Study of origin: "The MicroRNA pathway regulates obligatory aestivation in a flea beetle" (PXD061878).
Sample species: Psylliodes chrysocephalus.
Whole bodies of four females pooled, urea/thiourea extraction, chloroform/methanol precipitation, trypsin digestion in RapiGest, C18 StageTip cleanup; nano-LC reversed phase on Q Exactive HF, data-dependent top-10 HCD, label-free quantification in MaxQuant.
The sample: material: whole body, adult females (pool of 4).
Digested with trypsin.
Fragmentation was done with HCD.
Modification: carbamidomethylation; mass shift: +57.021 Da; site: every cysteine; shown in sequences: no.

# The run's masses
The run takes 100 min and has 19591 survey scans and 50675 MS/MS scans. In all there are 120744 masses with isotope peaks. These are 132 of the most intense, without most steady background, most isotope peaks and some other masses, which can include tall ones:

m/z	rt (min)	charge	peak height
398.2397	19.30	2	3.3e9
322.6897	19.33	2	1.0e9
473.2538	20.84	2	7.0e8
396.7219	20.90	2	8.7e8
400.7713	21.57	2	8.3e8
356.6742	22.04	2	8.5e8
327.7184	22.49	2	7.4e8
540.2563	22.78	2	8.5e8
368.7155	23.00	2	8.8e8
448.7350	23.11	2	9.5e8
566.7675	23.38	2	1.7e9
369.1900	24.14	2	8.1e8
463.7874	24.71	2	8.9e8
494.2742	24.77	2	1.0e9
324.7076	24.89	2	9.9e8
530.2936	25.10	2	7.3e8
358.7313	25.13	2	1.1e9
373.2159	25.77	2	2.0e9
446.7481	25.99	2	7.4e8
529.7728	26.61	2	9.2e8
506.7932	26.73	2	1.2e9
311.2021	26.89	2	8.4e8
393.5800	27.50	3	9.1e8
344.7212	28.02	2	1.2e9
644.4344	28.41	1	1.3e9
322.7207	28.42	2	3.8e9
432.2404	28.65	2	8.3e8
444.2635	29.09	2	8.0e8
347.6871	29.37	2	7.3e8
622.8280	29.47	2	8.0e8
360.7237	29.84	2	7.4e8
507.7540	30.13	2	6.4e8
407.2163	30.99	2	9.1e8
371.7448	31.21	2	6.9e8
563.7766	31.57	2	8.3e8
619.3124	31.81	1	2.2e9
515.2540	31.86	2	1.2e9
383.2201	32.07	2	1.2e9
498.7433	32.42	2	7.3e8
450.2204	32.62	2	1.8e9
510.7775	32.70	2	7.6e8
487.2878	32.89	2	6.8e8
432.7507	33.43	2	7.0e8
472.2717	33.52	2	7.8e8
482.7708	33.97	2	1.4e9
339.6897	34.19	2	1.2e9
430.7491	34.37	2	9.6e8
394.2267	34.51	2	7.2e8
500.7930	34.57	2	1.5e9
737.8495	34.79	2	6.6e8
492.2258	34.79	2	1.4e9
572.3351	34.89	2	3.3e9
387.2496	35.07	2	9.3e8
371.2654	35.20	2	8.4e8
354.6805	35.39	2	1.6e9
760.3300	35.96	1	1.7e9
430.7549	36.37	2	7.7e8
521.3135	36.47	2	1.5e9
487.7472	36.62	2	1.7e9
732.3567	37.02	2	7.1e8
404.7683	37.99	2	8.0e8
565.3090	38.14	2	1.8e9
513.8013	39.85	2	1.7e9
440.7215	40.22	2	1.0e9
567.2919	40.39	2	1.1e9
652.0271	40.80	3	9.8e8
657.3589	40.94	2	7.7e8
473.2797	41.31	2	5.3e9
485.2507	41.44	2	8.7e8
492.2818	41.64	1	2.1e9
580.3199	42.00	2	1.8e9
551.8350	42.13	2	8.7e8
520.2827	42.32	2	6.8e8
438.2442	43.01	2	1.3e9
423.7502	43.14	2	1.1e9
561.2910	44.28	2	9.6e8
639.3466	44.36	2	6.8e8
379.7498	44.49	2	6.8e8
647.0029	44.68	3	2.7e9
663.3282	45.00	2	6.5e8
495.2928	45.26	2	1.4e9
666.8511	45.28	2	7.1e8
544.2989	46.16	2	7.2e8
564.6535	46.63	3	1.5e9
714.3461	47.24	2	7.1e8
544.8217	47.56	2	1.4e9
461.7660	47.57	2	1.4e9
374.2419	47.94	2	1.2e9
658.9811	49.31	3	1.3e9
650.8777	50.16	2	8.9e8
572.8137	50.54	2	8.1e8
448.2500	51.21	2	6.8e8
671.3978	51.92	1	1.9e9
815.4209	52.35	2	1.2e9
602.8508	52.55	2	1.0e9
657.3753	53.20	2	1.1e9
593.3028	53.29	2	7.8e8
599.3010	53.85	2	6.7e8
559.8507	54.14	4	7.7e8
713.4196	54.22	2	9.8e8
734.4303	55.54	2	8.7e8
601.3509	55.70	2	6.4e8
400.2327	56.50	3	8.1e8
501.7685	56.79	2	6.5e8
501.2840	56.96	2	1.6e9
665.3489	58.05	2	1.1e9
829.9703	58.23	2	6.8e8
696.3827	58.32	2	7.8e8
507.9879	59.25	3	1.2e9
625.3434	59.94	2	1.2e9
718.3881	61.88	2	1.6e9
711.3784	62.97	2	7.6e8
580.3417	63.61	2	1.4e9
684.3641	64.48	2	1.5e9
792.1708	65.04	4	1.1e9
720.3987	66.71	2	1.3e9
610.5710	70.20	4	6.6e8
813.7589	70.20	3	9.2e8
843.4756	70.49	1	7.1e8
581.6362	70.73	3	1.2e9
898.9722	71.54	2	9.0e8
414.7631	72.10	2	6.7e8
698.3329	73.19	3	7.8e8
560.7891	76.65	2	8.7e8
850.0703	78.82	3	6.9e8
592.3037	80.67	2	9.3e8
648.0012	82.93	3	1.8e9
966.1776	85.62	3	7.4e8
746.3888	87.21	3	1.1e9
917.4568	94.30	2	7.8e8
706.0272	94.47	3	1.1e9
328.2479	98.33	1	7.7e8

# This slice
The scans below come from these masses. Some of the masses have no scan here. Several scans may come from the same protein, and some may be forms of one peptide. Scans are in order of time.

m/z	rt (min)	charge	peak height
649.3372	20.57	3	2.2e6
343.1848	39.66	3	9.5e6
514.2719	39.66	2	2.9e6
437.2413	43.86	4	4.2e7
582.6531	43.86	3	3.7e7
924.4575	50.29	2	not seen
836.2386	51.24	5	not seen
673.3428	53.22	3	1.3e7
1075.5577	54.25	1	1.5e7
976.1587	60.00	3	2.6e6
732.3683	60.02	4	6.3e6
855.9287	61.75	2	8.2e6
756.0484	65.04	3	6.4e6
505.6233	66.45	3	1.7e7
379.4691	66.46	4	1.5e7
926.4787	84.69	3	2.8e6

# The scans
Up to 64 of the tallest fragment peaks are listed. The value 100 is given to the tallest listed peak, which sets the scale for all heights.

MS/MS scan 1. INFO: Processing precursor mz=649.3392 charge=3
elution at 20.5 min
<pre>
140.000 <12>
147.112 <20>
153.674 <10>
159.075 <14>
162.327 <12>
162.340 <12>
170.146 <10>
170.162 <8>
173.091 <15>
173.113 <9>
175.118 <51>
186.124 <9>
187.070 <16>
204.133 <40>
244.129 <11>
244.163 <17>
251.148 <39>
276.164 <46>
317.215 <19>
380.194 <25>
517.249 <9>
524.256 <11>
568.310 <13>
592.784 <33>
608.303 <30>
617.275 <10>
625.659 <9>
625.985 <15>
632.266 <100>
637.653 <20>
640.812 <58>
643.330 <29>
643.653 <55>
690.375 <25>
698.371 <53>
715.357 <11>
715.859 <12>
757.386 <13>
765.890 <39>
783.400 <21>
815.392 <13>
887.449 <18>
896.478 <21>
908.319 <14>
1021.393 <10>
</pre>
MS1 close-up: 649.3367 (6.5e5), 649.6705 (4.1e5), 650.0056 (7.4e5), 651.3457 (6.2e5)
Assignment: ATDKTFEEKLNTNHLGK
Confidence in the match: 95%
Close rivals: none found
Protein: Myosin heavy chain, muscle (PSYICH_LOCUS1747, A0A9P0CBR1)
Explained peaks: 147.112 = y1, 173.091 = b2, 186.124 = y2-H2O, 204.133 = y2, 317.215 = y3, 517.249 = b9-NH3²⁺, 568.310 = y5, 643.330 = precursor-H2O³⁺, 643.653 = precursor-NH3³⁺, 715.357 = y12²⁺, 715.859 = y12²⁺ 13C, 757.386 = y13-NH3²⁺, 765.890 = y13²⁺, 783.400 = y7, 815.392 = b14²⁺, 887.449 = y15²⁺, 896.478 = y8

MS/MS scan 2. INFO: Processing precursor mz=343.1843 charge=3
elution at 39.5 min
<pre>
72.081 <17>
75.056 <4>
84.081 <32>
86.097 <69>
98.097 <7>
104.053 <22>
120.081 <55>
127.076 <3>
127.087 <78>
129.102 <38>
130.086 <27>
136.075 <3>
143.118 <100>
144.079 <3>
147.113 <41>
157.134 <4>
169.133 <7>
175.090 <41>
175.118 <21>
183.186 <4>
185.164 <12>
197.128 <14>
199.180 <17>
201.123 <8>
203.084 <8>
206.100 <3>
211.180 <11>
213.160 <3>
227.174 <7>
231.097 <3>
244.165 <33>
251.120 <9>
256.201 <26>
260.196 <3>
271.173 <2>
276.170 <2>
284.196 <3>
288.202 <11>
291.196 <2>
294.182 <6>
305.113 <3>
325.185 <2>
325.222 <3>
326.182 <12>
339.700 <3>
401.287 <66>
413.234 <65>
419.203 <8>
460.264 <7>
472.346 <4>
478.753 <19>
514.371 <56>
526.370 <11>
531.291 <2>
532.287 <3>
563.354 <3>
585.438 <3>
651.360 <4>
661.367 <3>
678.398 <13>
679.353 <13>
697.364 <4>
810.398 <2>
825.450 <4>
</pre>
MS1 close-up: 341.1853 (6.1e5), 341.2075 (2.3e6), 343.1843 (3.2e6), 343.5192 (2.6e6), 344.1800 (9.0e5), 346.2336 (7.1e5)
Assignment: AMFDRLFK
Confidence in the match: 99%
Close rivals: none found
Protein: Myosin heavy chain, muscle (PSYICH_LOCUS1747, A0A9P0CBR1)
Explained peaks: 84.081 = K-NH3 immonium, 86.097 = L/I immonium, 104.053 = M immonium, 120.081 = F immonium, 129.102 = y1-H2O, 130.086 = y1-NH3, 147.113 = y1, 175.090 = a2, 203.084 = b2, 276.170 = y2-H2O, 294.182 = y2, 339.700 = y5²⁺, 413.234 = y6²⁺, 419.203 = internal FDR, 478.753 = y7²⁺, 532.287 = internal FDRL, 661.367 = y5-NH3, 678.398 = y5, 825.450 = y6

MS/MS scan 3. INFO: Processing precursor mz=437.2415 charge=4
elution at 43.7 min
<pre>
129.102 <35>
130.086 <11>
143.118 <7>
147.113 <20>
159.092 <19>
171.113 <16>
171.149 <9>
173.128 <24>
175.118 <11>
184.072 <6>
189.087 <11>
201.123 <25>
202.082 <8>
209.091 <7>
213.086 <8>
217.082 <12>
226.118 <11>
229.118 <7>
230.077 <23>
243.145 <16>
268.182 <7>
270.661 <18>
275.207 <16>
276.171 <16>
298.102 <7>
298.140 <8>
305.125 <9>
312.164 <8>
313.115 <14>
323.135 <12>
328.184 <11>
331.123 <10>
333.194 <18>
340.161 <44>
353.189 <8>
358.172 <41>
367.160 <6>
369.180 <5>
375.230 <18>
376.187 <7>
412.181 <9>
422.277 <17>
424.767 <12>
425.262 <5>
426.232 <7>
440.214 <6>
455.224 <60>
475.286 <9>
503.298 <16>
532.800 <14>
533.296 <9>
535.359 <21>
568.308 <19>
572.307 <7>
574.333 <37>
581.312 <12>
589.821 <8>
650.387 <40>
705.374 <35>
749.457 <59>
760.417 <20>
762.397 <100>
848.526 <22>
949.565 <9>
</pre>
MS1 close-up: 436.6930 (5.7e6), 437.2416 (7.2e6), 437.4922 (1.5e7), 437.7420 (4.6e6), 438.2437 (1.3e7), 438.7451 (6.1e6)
Assignment: NKDPLNDTVVDLFKK
Confidence in the match: 99%
Close rivals: none found
Protein: Myosin heavy chain, muscle (PSYICH_LOCUS1747, A0A9P0CBR1)
Explained peaks: 129.102 = y1-H2O, 130.086 = y1-NH3, 147.113 = y1, 173.128 = internal TV-CO, 189.087 = internal DT-CO, 201.123 = internal TV, 202.082 = internal ND-CO, 213.086 = internal DP, 217.082 = internal DT, 226.118 = b2-NH3, 229.118 = internal DL, 230.077 = internal ND, 243.145 = b2, 268.182 = y4²⁺, 275.207 = y2, 276.171 = internal FK, 313.115 = internal NDT-H2O, 328.184 = internal VDL, 331.123 = internal NDT, 340.161 = b3-H2O, 358.172 = b3, 375.230 = y6²⁺, 376.187 = internal DLF, 422.277 = y3, 424.767 = y7²⁺, 440.214 = internal DPLN, 455.224 = b4, 475.286 = y8²⁺, 532.800 = y9²⁺, 535.359 = y4, 568.308 = b5, 581.312 = y10-NH3²⁺, 589.821 = y10²⁺, 650.387 = y5, 749.457 = y6, 848.526 = y7, 949.565 = y8

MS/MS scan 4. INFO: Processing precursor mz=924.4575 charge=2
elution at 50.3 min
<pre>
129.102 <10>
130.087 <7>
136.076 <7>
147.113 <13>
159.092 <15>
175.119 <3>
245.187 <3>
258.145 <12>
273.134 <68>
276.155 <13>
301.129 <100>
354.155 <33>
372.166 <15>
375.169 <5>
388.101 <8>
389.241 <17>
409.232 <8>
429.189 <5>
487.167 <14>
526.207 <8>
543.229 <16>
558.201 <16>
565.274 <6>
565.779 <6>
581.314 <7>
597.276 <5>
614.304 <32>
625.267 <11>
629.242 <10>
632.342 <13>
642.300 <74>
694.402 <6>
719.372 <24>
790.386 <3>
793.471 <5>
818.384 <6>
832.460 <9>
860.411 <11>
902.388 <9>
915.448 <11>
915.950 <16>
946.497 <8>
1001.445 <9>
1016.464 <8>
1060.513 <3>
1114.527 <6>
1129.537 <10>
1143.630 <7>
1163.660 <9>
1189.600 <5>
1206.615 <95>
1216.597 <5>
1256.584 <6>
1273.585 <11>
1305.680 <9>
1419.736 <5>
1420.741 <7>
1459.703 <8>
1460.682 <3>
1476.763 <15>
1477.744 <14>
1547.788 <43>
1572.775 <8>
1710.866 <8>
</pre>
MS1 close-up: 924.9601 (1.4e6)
Assignment: HYAGNVPYNISGWLEK
Confidence in the match: 99%
Close rivals: none found
Protein: Myosin heavy chain, muscle (PSYICH_LOCUS1747, A0A9P0CBR1)
Explained peaks: 129.102 = y1-H2O, 130.087 = y1-NH3, 136.076 = Y immonium, 147.113 = y1, 159.092 = W immonium, 258.145 = y2-H2O, 273.134 = a2, 276.155 = y2, 301.129 = b2, 354.155 = b3-H2O, 372.166 = b3, 375.169 = internal PYN, 389.241 = y3, 429.189 = b4, 526.207 = b5-NH3, 543.229 = b5, 565.274 = b10²⁺, 565.779 = b10²⁺ 13C, 614.304 = a6, 625.267 = b6-NH3, 632.342 = y5, 642.300 = b6, 719.372 = y6, 832.460 = y7, 915.448 = precursor-H2O²⁺, 915.950 = precursor-NH3²⁺, 946.497 = y8, 1016.464 = b9, 1129.537 = b10, 1189.600 = y10-NH3, 1206.615 = y10, 1216.597 = b11, 1256.584 = b12-NH3, 1273.585 = b12, 1305.680 = y11, 1419.736 = y12, 1420.741 = y12 13C, 1459.703 = b13, 1476.763 = y13, 1547.788 = y14, 1572.775 = b14, 1710.866 = y15

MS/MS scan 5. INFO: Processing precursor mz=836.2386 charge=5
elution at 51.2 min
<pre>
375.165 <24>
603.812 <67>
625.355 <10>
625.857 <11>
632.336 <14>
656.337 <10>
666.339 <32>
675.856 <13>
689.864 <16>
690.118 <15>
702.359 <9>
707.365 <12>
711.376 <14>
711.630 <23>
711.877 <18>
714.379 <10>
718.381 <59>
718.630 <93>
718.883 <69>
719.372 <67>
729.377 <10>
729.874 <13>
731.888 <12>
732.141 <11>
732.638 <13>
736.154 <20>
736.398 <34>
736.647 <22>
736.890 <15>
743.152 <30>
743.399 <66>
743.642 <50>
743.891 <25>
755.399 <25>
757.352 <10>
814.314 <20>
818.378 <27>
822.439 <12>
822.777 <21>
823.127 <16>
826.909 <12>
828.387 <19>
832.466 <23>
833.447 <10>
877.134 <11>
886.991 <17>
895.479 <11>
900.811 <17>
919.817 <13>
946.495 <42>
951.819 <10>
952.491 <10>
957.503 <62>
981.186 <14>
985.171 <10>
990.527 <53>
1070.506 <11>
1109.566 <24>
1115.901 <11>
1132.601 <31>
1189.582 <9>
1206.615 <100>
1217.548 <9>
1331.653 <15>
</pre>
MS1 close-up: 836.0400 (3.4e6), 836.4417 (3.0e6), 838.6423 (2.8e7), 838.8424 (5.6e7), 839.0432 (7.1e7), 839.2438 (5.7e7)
Assignment: SPNFQKPKPPKPGQVAAHFTLGHYAGNVPYNISGWLEK as its M+2 isotope
Confidence in the match: 80%
Close rivals: SPNFQKPKPPKPGQVAAHFTLGHYAGN[+0.9840]VPYNISGWLEK as its M+1 isotope [5%]
Protein: Myosin heavy chain, muscle (PSYICH_LOCUS1747, A0A9P0CBR1)
Explained peaks, assuming the first: 375.165 = internal PYN, 603.812 = y10²⁺, 625.355 = b11²⁺, 625.857 = b11²⁺ 13C, 632.336 = y5, 702.359 = b6, 719.372 = y6, 729.874 = y13-H2O²⁺, 822.439 = b23³⁺, 822.777 = b23³⁺ 13C, 832.466 = y7, 886.991 = b17²⁺, 946.495 = y8, 957.503 = b27³⁺, 990.527 = b28³⁺, 1109.566 = y9, 1189.582 = y10-NH3, 1206.615 = y10

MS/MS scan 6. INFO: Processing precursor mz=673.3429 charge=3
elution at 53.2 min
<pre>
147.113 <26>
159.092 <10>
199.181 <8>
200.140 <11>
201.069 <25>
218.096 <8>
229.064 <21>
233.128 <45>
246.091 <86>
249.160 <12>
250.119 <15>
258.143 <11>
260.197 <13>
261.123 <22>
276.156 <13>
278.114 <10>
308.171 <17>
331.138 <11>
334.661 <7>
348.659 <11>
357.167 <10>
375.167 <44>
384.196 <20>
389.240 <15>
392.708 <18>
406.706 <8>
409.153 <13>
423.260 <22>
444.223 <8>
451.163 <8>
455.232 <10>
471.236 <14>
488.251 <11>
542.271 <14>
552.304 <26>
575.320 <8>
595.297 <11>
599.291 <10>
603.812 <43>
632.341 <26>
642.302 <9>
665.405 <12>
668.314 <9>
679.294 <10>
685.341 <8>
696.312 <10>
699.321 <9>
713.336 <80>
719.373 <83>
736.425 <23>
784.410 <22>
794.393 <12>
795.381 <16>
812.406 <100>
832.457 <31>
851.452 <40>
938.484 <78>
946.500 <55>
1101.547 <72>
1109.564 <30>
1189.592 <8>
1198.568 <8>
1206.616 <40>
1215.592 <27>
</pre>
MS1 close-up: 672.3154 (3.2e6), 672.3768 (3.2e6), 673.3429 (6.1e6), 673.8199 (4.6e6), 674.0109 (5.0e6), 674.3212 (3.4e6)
Against scan 4, the neutral mass is about 170.11 Da heavier. The peaks in common include that scan's y1, y2, y3, y5, y6, y7, y8 and y10. Moved by the same mass: that scan's b2 to 471.236 (b4 here), b3 to 542.271 (b5 here), b4 to 599.291 (b6 here), b5 to 713.336 (b7 here), b6 to 812.406 (b8 here).
Assignment: LGHYAGNVPYNISGWLEK
Confidence in the match: 99%
Close rivals: none found
Protein: Myosin heavy chain, muscle (PSYICH_LOCUS1747, A0A9P0CBR1)
Explained peaks: 147.113 = y1, 159.092 = W immonium, 233.128 = internal PY-CO, 250.119 = internal YN-CO, 258.143 = y2-H2O, 261.123 = internal PY, 276.156 = y2, 278.114 = internal YN, 308.171 = b3, 331.138 = internal SGW, 348.659 = b7-NH3²⁺, 375.167 = internal PYN, 389.240 = y3, 406.706 = b8²⁺, 444.223 = internal ISGW, 455.232 = b9²⁺, 471.236 = b4, 488.251 = internal PYNI, 542.271 = b5, 575.320 = y4, 595.297 = y10-NH3²⁺, 599.291 = b6, 603.812 = y10²⁺, 632.341 = y5, 685.341 = a7, 696.312 = b7-NH3, 713.336 = b7, 719.373 = y6, 784.410 = a8, 794.393 = b8-H2O, 795.381 = b8-NH3, 812.406 = b8, 832.457 = y7, 946.500 = y8, 1109.564 = y9, 1189.592 = y10-NH3, 1206.616 = y10

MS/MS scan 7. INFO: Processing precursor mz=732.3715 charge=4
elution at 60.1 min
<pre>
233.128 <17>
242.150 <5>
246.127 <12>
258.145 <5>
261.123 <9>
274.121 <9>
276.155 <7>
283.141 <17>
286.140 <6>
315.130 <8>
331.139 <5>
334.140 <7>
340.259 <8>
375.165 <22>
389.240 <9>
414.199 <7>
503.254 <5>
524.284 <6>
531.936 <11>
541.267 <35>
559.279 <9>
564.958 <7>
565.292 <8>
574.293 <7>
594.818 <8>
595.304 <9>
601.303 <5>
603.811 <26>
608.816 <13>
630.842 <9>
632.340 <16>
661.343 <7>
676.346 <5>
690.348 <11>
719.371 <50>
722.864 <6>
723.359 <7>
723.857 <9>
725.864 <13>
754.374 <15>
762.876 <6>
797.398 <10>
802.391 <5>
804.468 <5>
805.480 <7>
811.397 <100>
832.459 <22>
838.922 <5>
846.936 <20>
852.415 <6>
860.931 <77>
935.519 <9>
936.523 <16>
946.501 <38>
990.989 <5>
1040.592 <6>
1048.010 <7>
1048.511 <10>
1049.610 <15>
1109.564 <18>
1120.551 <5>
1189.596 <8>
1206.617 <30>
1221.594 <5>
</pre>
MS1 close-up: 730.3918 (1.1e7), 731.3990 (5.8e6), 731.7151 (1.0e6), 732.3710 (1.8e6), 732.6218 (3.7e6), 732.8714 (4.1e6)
Relative to scan 6, this peptide measures about 908.45 Da heavier. Shared peaks include that scan's y3, y5, y6, y7, y8, y9, y10 and y10²⁺. Shifted by that mass, divided by the ion's charge: that scan's b8²⁺ to 860.931 (b17²⁺ here).
Assignment: PGQVAAHFTLGHYAGNVPYNISGWLEK
Confidence in the match: 99%
Close rivals: none found
Protein: Myosin heavy chain, muscle (PSYICH_LOCUS1747, A0A9P0CBR1)
Explained peaks: 233.128 = internal PY-CO, 242.150 = internal VAA, 258.145 = y2-H2O, 261.123 = internal PY, 276.155 = y2, 283.141 = b3, 331.139 = internal SGW, 375.165 = internal PYN, 389.240 = y3, 503.254 = b15³⁺, 524.284 = b6, 541.267 = b16³⁺, 574.293 = b17³⁺, 595.304 = y10-NH3²⁺, 603.811 = y10²⁺, 608.816 = b12²⁺, 632.340 = y5, 661.343 = b7, 690.348 = b13²⁺, 719.371 = y6, 725.864 = b14²⁺, 754.374 = b15²⁺, 802.391 = b16-H2O²⁺, 811.397 = b16²⁺, 832.459 = y7, 852.415 = b17-NH3²⁺, 860.931 = b17²⁺, 946.501 = y8, 990.989 = b19²⁺, 1048.010 = b20²⁺, 1048.511 = b20²⁺ 13C, 1109.564 = y9, 1189.596 = y10-NH3, 1206.617 = y10

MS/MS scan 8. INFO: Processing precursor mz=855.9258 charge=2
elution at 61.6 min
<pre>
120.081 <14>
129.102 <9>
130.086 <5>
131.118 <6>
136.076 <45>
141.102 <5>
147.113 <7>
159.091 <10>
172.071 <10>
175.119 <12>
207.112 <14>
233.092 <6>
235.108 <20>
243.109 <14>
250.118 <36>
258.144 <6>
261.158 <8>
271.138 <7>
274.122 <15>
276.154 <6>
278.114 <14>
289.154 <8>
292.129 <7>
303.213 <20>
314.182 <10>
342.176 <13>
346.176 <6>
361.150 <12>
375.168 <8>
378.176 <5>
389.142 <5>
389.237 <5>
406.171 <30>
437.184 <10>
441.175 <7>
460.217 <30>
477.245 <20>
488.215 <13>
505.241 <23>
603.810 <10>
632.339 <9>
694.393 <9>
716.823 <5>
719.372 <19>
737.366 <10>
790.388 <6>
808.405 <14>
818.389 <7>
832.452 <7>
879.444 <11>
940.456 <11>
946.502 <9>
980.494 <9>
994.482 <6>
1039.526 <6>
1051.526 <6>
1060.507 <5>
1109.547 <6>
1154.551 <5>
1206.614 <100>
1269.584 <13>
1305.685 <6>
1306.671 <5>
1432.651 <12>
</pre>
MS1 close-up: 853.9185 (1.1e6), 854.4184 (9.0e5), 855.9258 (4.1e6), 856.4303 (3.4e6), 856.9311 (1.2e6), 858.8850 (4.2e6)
Compared with scan 4, the neutral mass is about 137.06 Da lighter. The peaks in common include that scan's y2, y3, y5, y6, y7, y8, y10 and y11. Shifted by that mass: that scan's b3 to 235.108 (b2 here), b4 to 292.129 (b3 here), b5 to 406.171 (b4 here), b6 to 505.241 (b5 here).
Assignment: YAGNVPYNISGWLEK
Confidence in the match: 99%
Close rivals: none found
Protein: Myosin heavy chain, muscle (PSYICH_LOCUS1747, A0A9P0CBR1)
Explained peaks: 129.102 = y1-H2O, 130.086 = y1-NH3, 136.076 = Y immonium, 147.113 = y1, 159.091 = W immonium, 172.071 = internal GN, 207.112 = a2, 235.108 = b2, 243.109 = internal AGN, 250.118 = internal YN-CO, 258.144 = y2-H2O, 271.138 = internal GNV, 274.122 = b3-H2O, 276.154 = y2, 278.114 = internal YN, 292.129 = b3, 342.176 = internal AGNV, 375.168 = internal PYN, 378.176 = a4, 389.142 = b4-NH3, 389.237 = y3, 406.171 = b4, 477.245 = a5, 488.215 = b5-NH3, 505.241 = b5, 603.810 = y10²⁺, 632.339 = y5, 719.372 = y6, 832.452 = y7, 946.502 = y8, 1109.547 = y9, 1206.614 = y10, 1305.685 = y11

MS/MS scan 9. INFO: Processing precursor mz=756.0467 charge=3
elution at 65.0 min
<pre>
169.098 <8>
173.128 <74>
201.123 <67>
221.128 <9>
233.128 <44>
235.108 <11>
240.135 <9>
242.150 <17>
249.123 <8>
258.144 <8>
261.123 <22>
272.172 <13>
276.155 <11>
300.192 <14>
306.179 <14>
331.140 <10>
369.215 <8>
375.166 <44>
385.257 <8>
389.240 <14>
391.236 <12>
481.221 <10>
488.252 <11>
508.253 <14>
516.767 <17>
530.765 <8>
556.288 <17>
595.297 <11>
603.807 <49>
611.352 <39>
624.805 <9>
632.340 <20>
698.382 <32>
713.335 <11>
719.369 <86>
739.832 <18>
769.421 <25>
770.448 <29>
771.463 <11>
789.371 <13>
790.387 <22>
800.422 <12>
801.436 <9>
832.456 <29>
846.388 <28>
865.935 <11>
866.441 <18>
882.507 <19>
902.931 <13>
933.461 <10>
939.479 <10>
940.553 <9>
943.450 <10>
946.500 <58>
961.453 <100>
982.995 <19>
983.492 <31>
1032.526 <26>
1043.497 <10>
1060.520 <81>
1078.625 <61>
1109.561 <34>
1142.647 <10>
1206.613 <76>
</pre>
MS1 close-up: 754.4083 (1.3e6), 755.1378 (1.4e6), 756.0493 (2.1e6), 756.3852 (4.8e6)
Against scan 6, the neutral mass is about 248.11 Da heavier. The peaks in common include that scan's y3, y5, y6, y7, y8, y9, y10 and y10²⁺. Shifted by that mass, divided by the ion's charge: scan 6's b3 to 556.288 (b5 here), b5 to 790.387 (b7 here), b7 to 961.453 (b9 here), b8 to 1060.520 (b10 here), b8²⁺ to 530.765 (b10²⁺ here).
Assignment: FTLGHYAGNVPYNISGWLEK
Confidence in the match: 99%
Close rivals: none found
Protein: Myosin heavy chain, muscle (PSYICH_LOCUS1747, A0A9P0CBR1)
Explained peaks: 173.128 = internal IS-CO, 201.123 = internal IS, 221.128 = a2, 233.128 = internal PY-CO, 235.108 = internal YA, 249.123 = b2, 258.144 = y2-H2O, 261.123 = internal PY, 276.155 = y2, 331.140 = internal SGW, 375.166 = internal PYN, 389.240 = y3, 488.252 = internal PYNI, 530.765 = b10²⁺, 556.288 = b5, 595.297 = y10-NH3²⁺, 603.807 = y10²⁺, 632.340 = y5, 719.369 = y6, 790.387 = b7, 832.456 = y7, 933.461 = a9, 943.450 = b9-H2O, 946.500 = y8, 961.453 = b9, 1032.526 = a10, 1043.497 = b10-NH3, 1060.520 = b10, 1109.561 = y9, 1206.613 = y10

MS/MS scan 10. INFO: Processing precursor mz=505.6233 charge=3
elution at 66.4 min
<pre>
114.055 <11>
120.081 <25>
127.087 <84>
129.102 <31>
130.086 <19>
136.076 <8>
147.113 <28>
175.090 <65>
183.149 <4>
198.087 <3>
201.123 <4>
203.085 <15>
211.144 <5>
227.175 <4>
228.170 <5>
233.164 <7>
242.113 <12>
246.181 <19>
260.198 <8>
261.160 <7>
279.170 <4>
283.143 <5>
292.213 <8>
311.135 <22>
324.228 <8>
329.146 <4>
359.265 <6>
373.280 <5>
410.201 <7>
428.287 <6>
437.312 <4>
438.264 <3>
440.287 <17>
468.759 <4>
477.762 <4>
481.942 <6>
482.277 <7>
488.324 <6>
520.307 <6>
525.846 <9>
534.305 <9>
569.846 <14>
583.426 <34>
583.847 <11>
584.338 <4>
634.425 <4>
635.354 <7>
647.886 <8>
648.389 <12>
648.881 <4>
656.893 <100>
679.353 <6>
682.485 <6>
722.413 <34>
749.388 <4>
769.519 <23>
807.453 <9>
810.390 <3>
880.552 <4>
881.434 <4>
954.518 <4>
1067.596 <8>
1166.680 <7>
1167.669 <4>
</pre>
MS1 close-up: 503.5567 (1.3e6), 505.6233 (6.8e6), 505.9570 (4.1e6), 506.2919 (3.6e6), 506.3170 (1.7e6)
Against scan 2, the neutral mass is about 487.32 Da heavier. Recurring here: that scan's b2 and y1. Moved by the same mass, divided by the ion's charge: scan 2's y6²⁺ to 656.893 (y10²⁺ here), y7²⁺ to 722.413 (y11²⁺ here).
Assignment: AMFDRLFKFLVK
Confidence in the match: 99%
Close rivals: none found
Protein: Myosin heavy chain, muscle (PSYICH_LOCUS1747, A0A9P0CBR1)
Explained peaks: 120.081 = F immonium, 129.102 = y1-H2O, 130.086 = y1-NH3, 147.113 = y1, 175.090 = a2, 203.085 = b2, 228.170 = y2-H2O, 233.164 = internal LF-CO, 246.181 = y2, 261.160 = internal LF, 359.265 = y3, 438.264 = y10³⁺, 481.942 = y11³⁺, 482.277 = y11³⁺ 13C, 488.324 = y4-H2O, 525.846 = y8²⁺, 634.425 = y5, 647.886 = y10-H2O²⁺, 648.389 = y10-H2O²⁺ 13C, 656.893 = y10²⁺, 722.413 = y11²⁺, 881.434 = b7

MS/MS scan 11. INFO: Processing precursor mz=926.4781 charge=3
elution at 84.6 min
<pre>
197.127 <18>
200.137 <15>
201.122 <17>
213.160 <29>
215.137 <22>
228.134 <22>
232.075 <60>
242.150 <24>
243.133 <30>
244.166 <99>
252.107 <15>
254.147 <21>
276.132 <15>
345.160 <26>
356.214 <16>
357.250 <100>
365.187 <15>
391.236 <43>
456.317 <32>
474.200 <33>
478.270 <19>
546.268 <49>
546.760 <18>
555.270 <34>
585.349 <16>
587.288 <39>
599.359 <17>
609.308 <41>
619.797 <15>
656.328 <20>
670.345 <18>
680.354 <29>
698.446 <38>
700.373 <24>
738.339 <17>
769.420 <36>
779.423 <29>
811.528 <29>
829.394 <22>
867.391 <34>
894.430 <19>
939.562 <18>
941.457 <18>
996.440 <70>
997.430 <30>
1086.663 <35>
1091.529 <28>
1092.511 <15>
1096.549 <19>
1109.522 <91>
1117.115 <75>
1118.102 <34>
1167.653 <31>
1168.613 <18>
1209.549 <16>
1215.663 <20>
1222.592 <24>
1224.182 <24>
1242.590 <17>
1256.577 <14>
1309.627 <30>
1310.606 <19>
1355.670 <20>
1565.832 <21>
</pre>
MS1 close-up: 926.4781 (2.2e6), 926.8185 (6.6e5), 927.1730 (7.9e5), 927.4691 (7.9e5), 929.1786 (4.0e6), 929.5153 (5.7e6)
Assignment: ACIELIEKPMGILSILEEESMFPK
Confidence in the match: 99%
Close rivals: none found
Protein: Myosin heavy chain, muscle (PSYICH_LOCUS1747, A0A9P0CBR1)
Explained peaks: 201.122 = internal LS, 232.075 = b2, 243.133 = internal IE, 244.166 = y2, 345.160 = b3, 391.236 = y3, 474.200 = b4, 546.268 = y9-H2O²⁺, 546.760 = y9-NH3²⁺, 555.270 = y9²⁺, 587.288 = b5, 609.308 = y5, 700.373 = b6, 738.339 = y6, 769.420 = b14-H2O²⁺, 867.391 = y7, 996.440 = y8, 1092.511 = y9-NH3, 1109.522 = y9, 1222.592 = y10, 1309.627 = y11

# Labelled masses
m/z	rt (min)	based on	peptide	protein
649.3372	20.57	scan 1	ATDKTFEEKLNTNHLGK	Myosin heavy chain, muscle (A0A9P0CBR1)
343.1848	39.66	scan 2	AMFDRLFK	Myosin heavy chain, muscle (A0A9P0CBR1)
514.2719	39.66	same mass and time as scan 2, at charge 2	AMFDRLFK	Myosin heavy chain, muscle (A0A9P0CBR1)
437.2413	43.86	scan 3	NKDPLNDTVVDLFKK	Myosin heavy chain, muscle (A0A9P0CBR1)
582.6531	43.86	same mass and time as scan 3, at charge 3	NKDPLNDTVVDLFKK	Myosin heavy chain, muscle (A0A9P0CBR1)
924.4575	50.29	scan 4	HYAGNVPYNISGWLEK	Myosin heavy chain, muscle (A0A9P0CBR1)
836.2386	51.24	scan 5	SPNFQKPKPPKPGQVAAHFTLGHYAGNVPYNISGWLEK as its M+2 isotope (uncertain)	Myosin heavy chain, muscle (A0A9P0CBR1)
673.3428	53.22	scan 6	LGHYAGNVPYNISGWLEK	Myosin heavy chain, muscle (A0A9P0CBR1)
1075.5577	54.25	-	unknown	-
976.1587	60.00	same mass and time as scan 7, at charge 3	PGQVAAHFTLGHYAGNVPYNISGWLEK	Myosin heavy chain, muscle (A0A9P0CBR1)
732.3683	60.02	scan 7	PGQVAAHFTLGHYAGNVPYNISGWLEK	Myosin heavy chain, muscle (A0A9P0CBR1)
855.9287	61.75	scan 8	YAGNVPYNISGWLEK	Myosin heavy chain, muscle (A0A9P0CBR1)
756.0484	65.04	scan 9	FTLGHYAGNVPYNISGWLEK	Myosin heavy chain, muscle (A0A9P0CBR1)
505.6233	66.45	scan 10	AMFDRLFKFLVK	Myosin heavy chain, muscle (A0A9P0CBR1)
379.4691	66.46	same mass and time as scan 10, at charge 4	AMFDRLFKFLVK	Myosin heavy chain, muscle (A0A9P0CBR1)
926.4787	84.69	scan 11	ACIELIEKPMGILSILEEESMFPK	Myosin heavy chain, muscle (A0A9P0CBR1)

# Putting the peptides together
- Scans 1, 2, 3, 4, 5, 6, 7, 8, 9, 10 and 11: 11 peptides of Myosin heavy chain, muscle (PSYICH_LOCUS1747, A0A9P0CBR1). These scans cover residues 429-440 and 518-611 of its 1962 residues.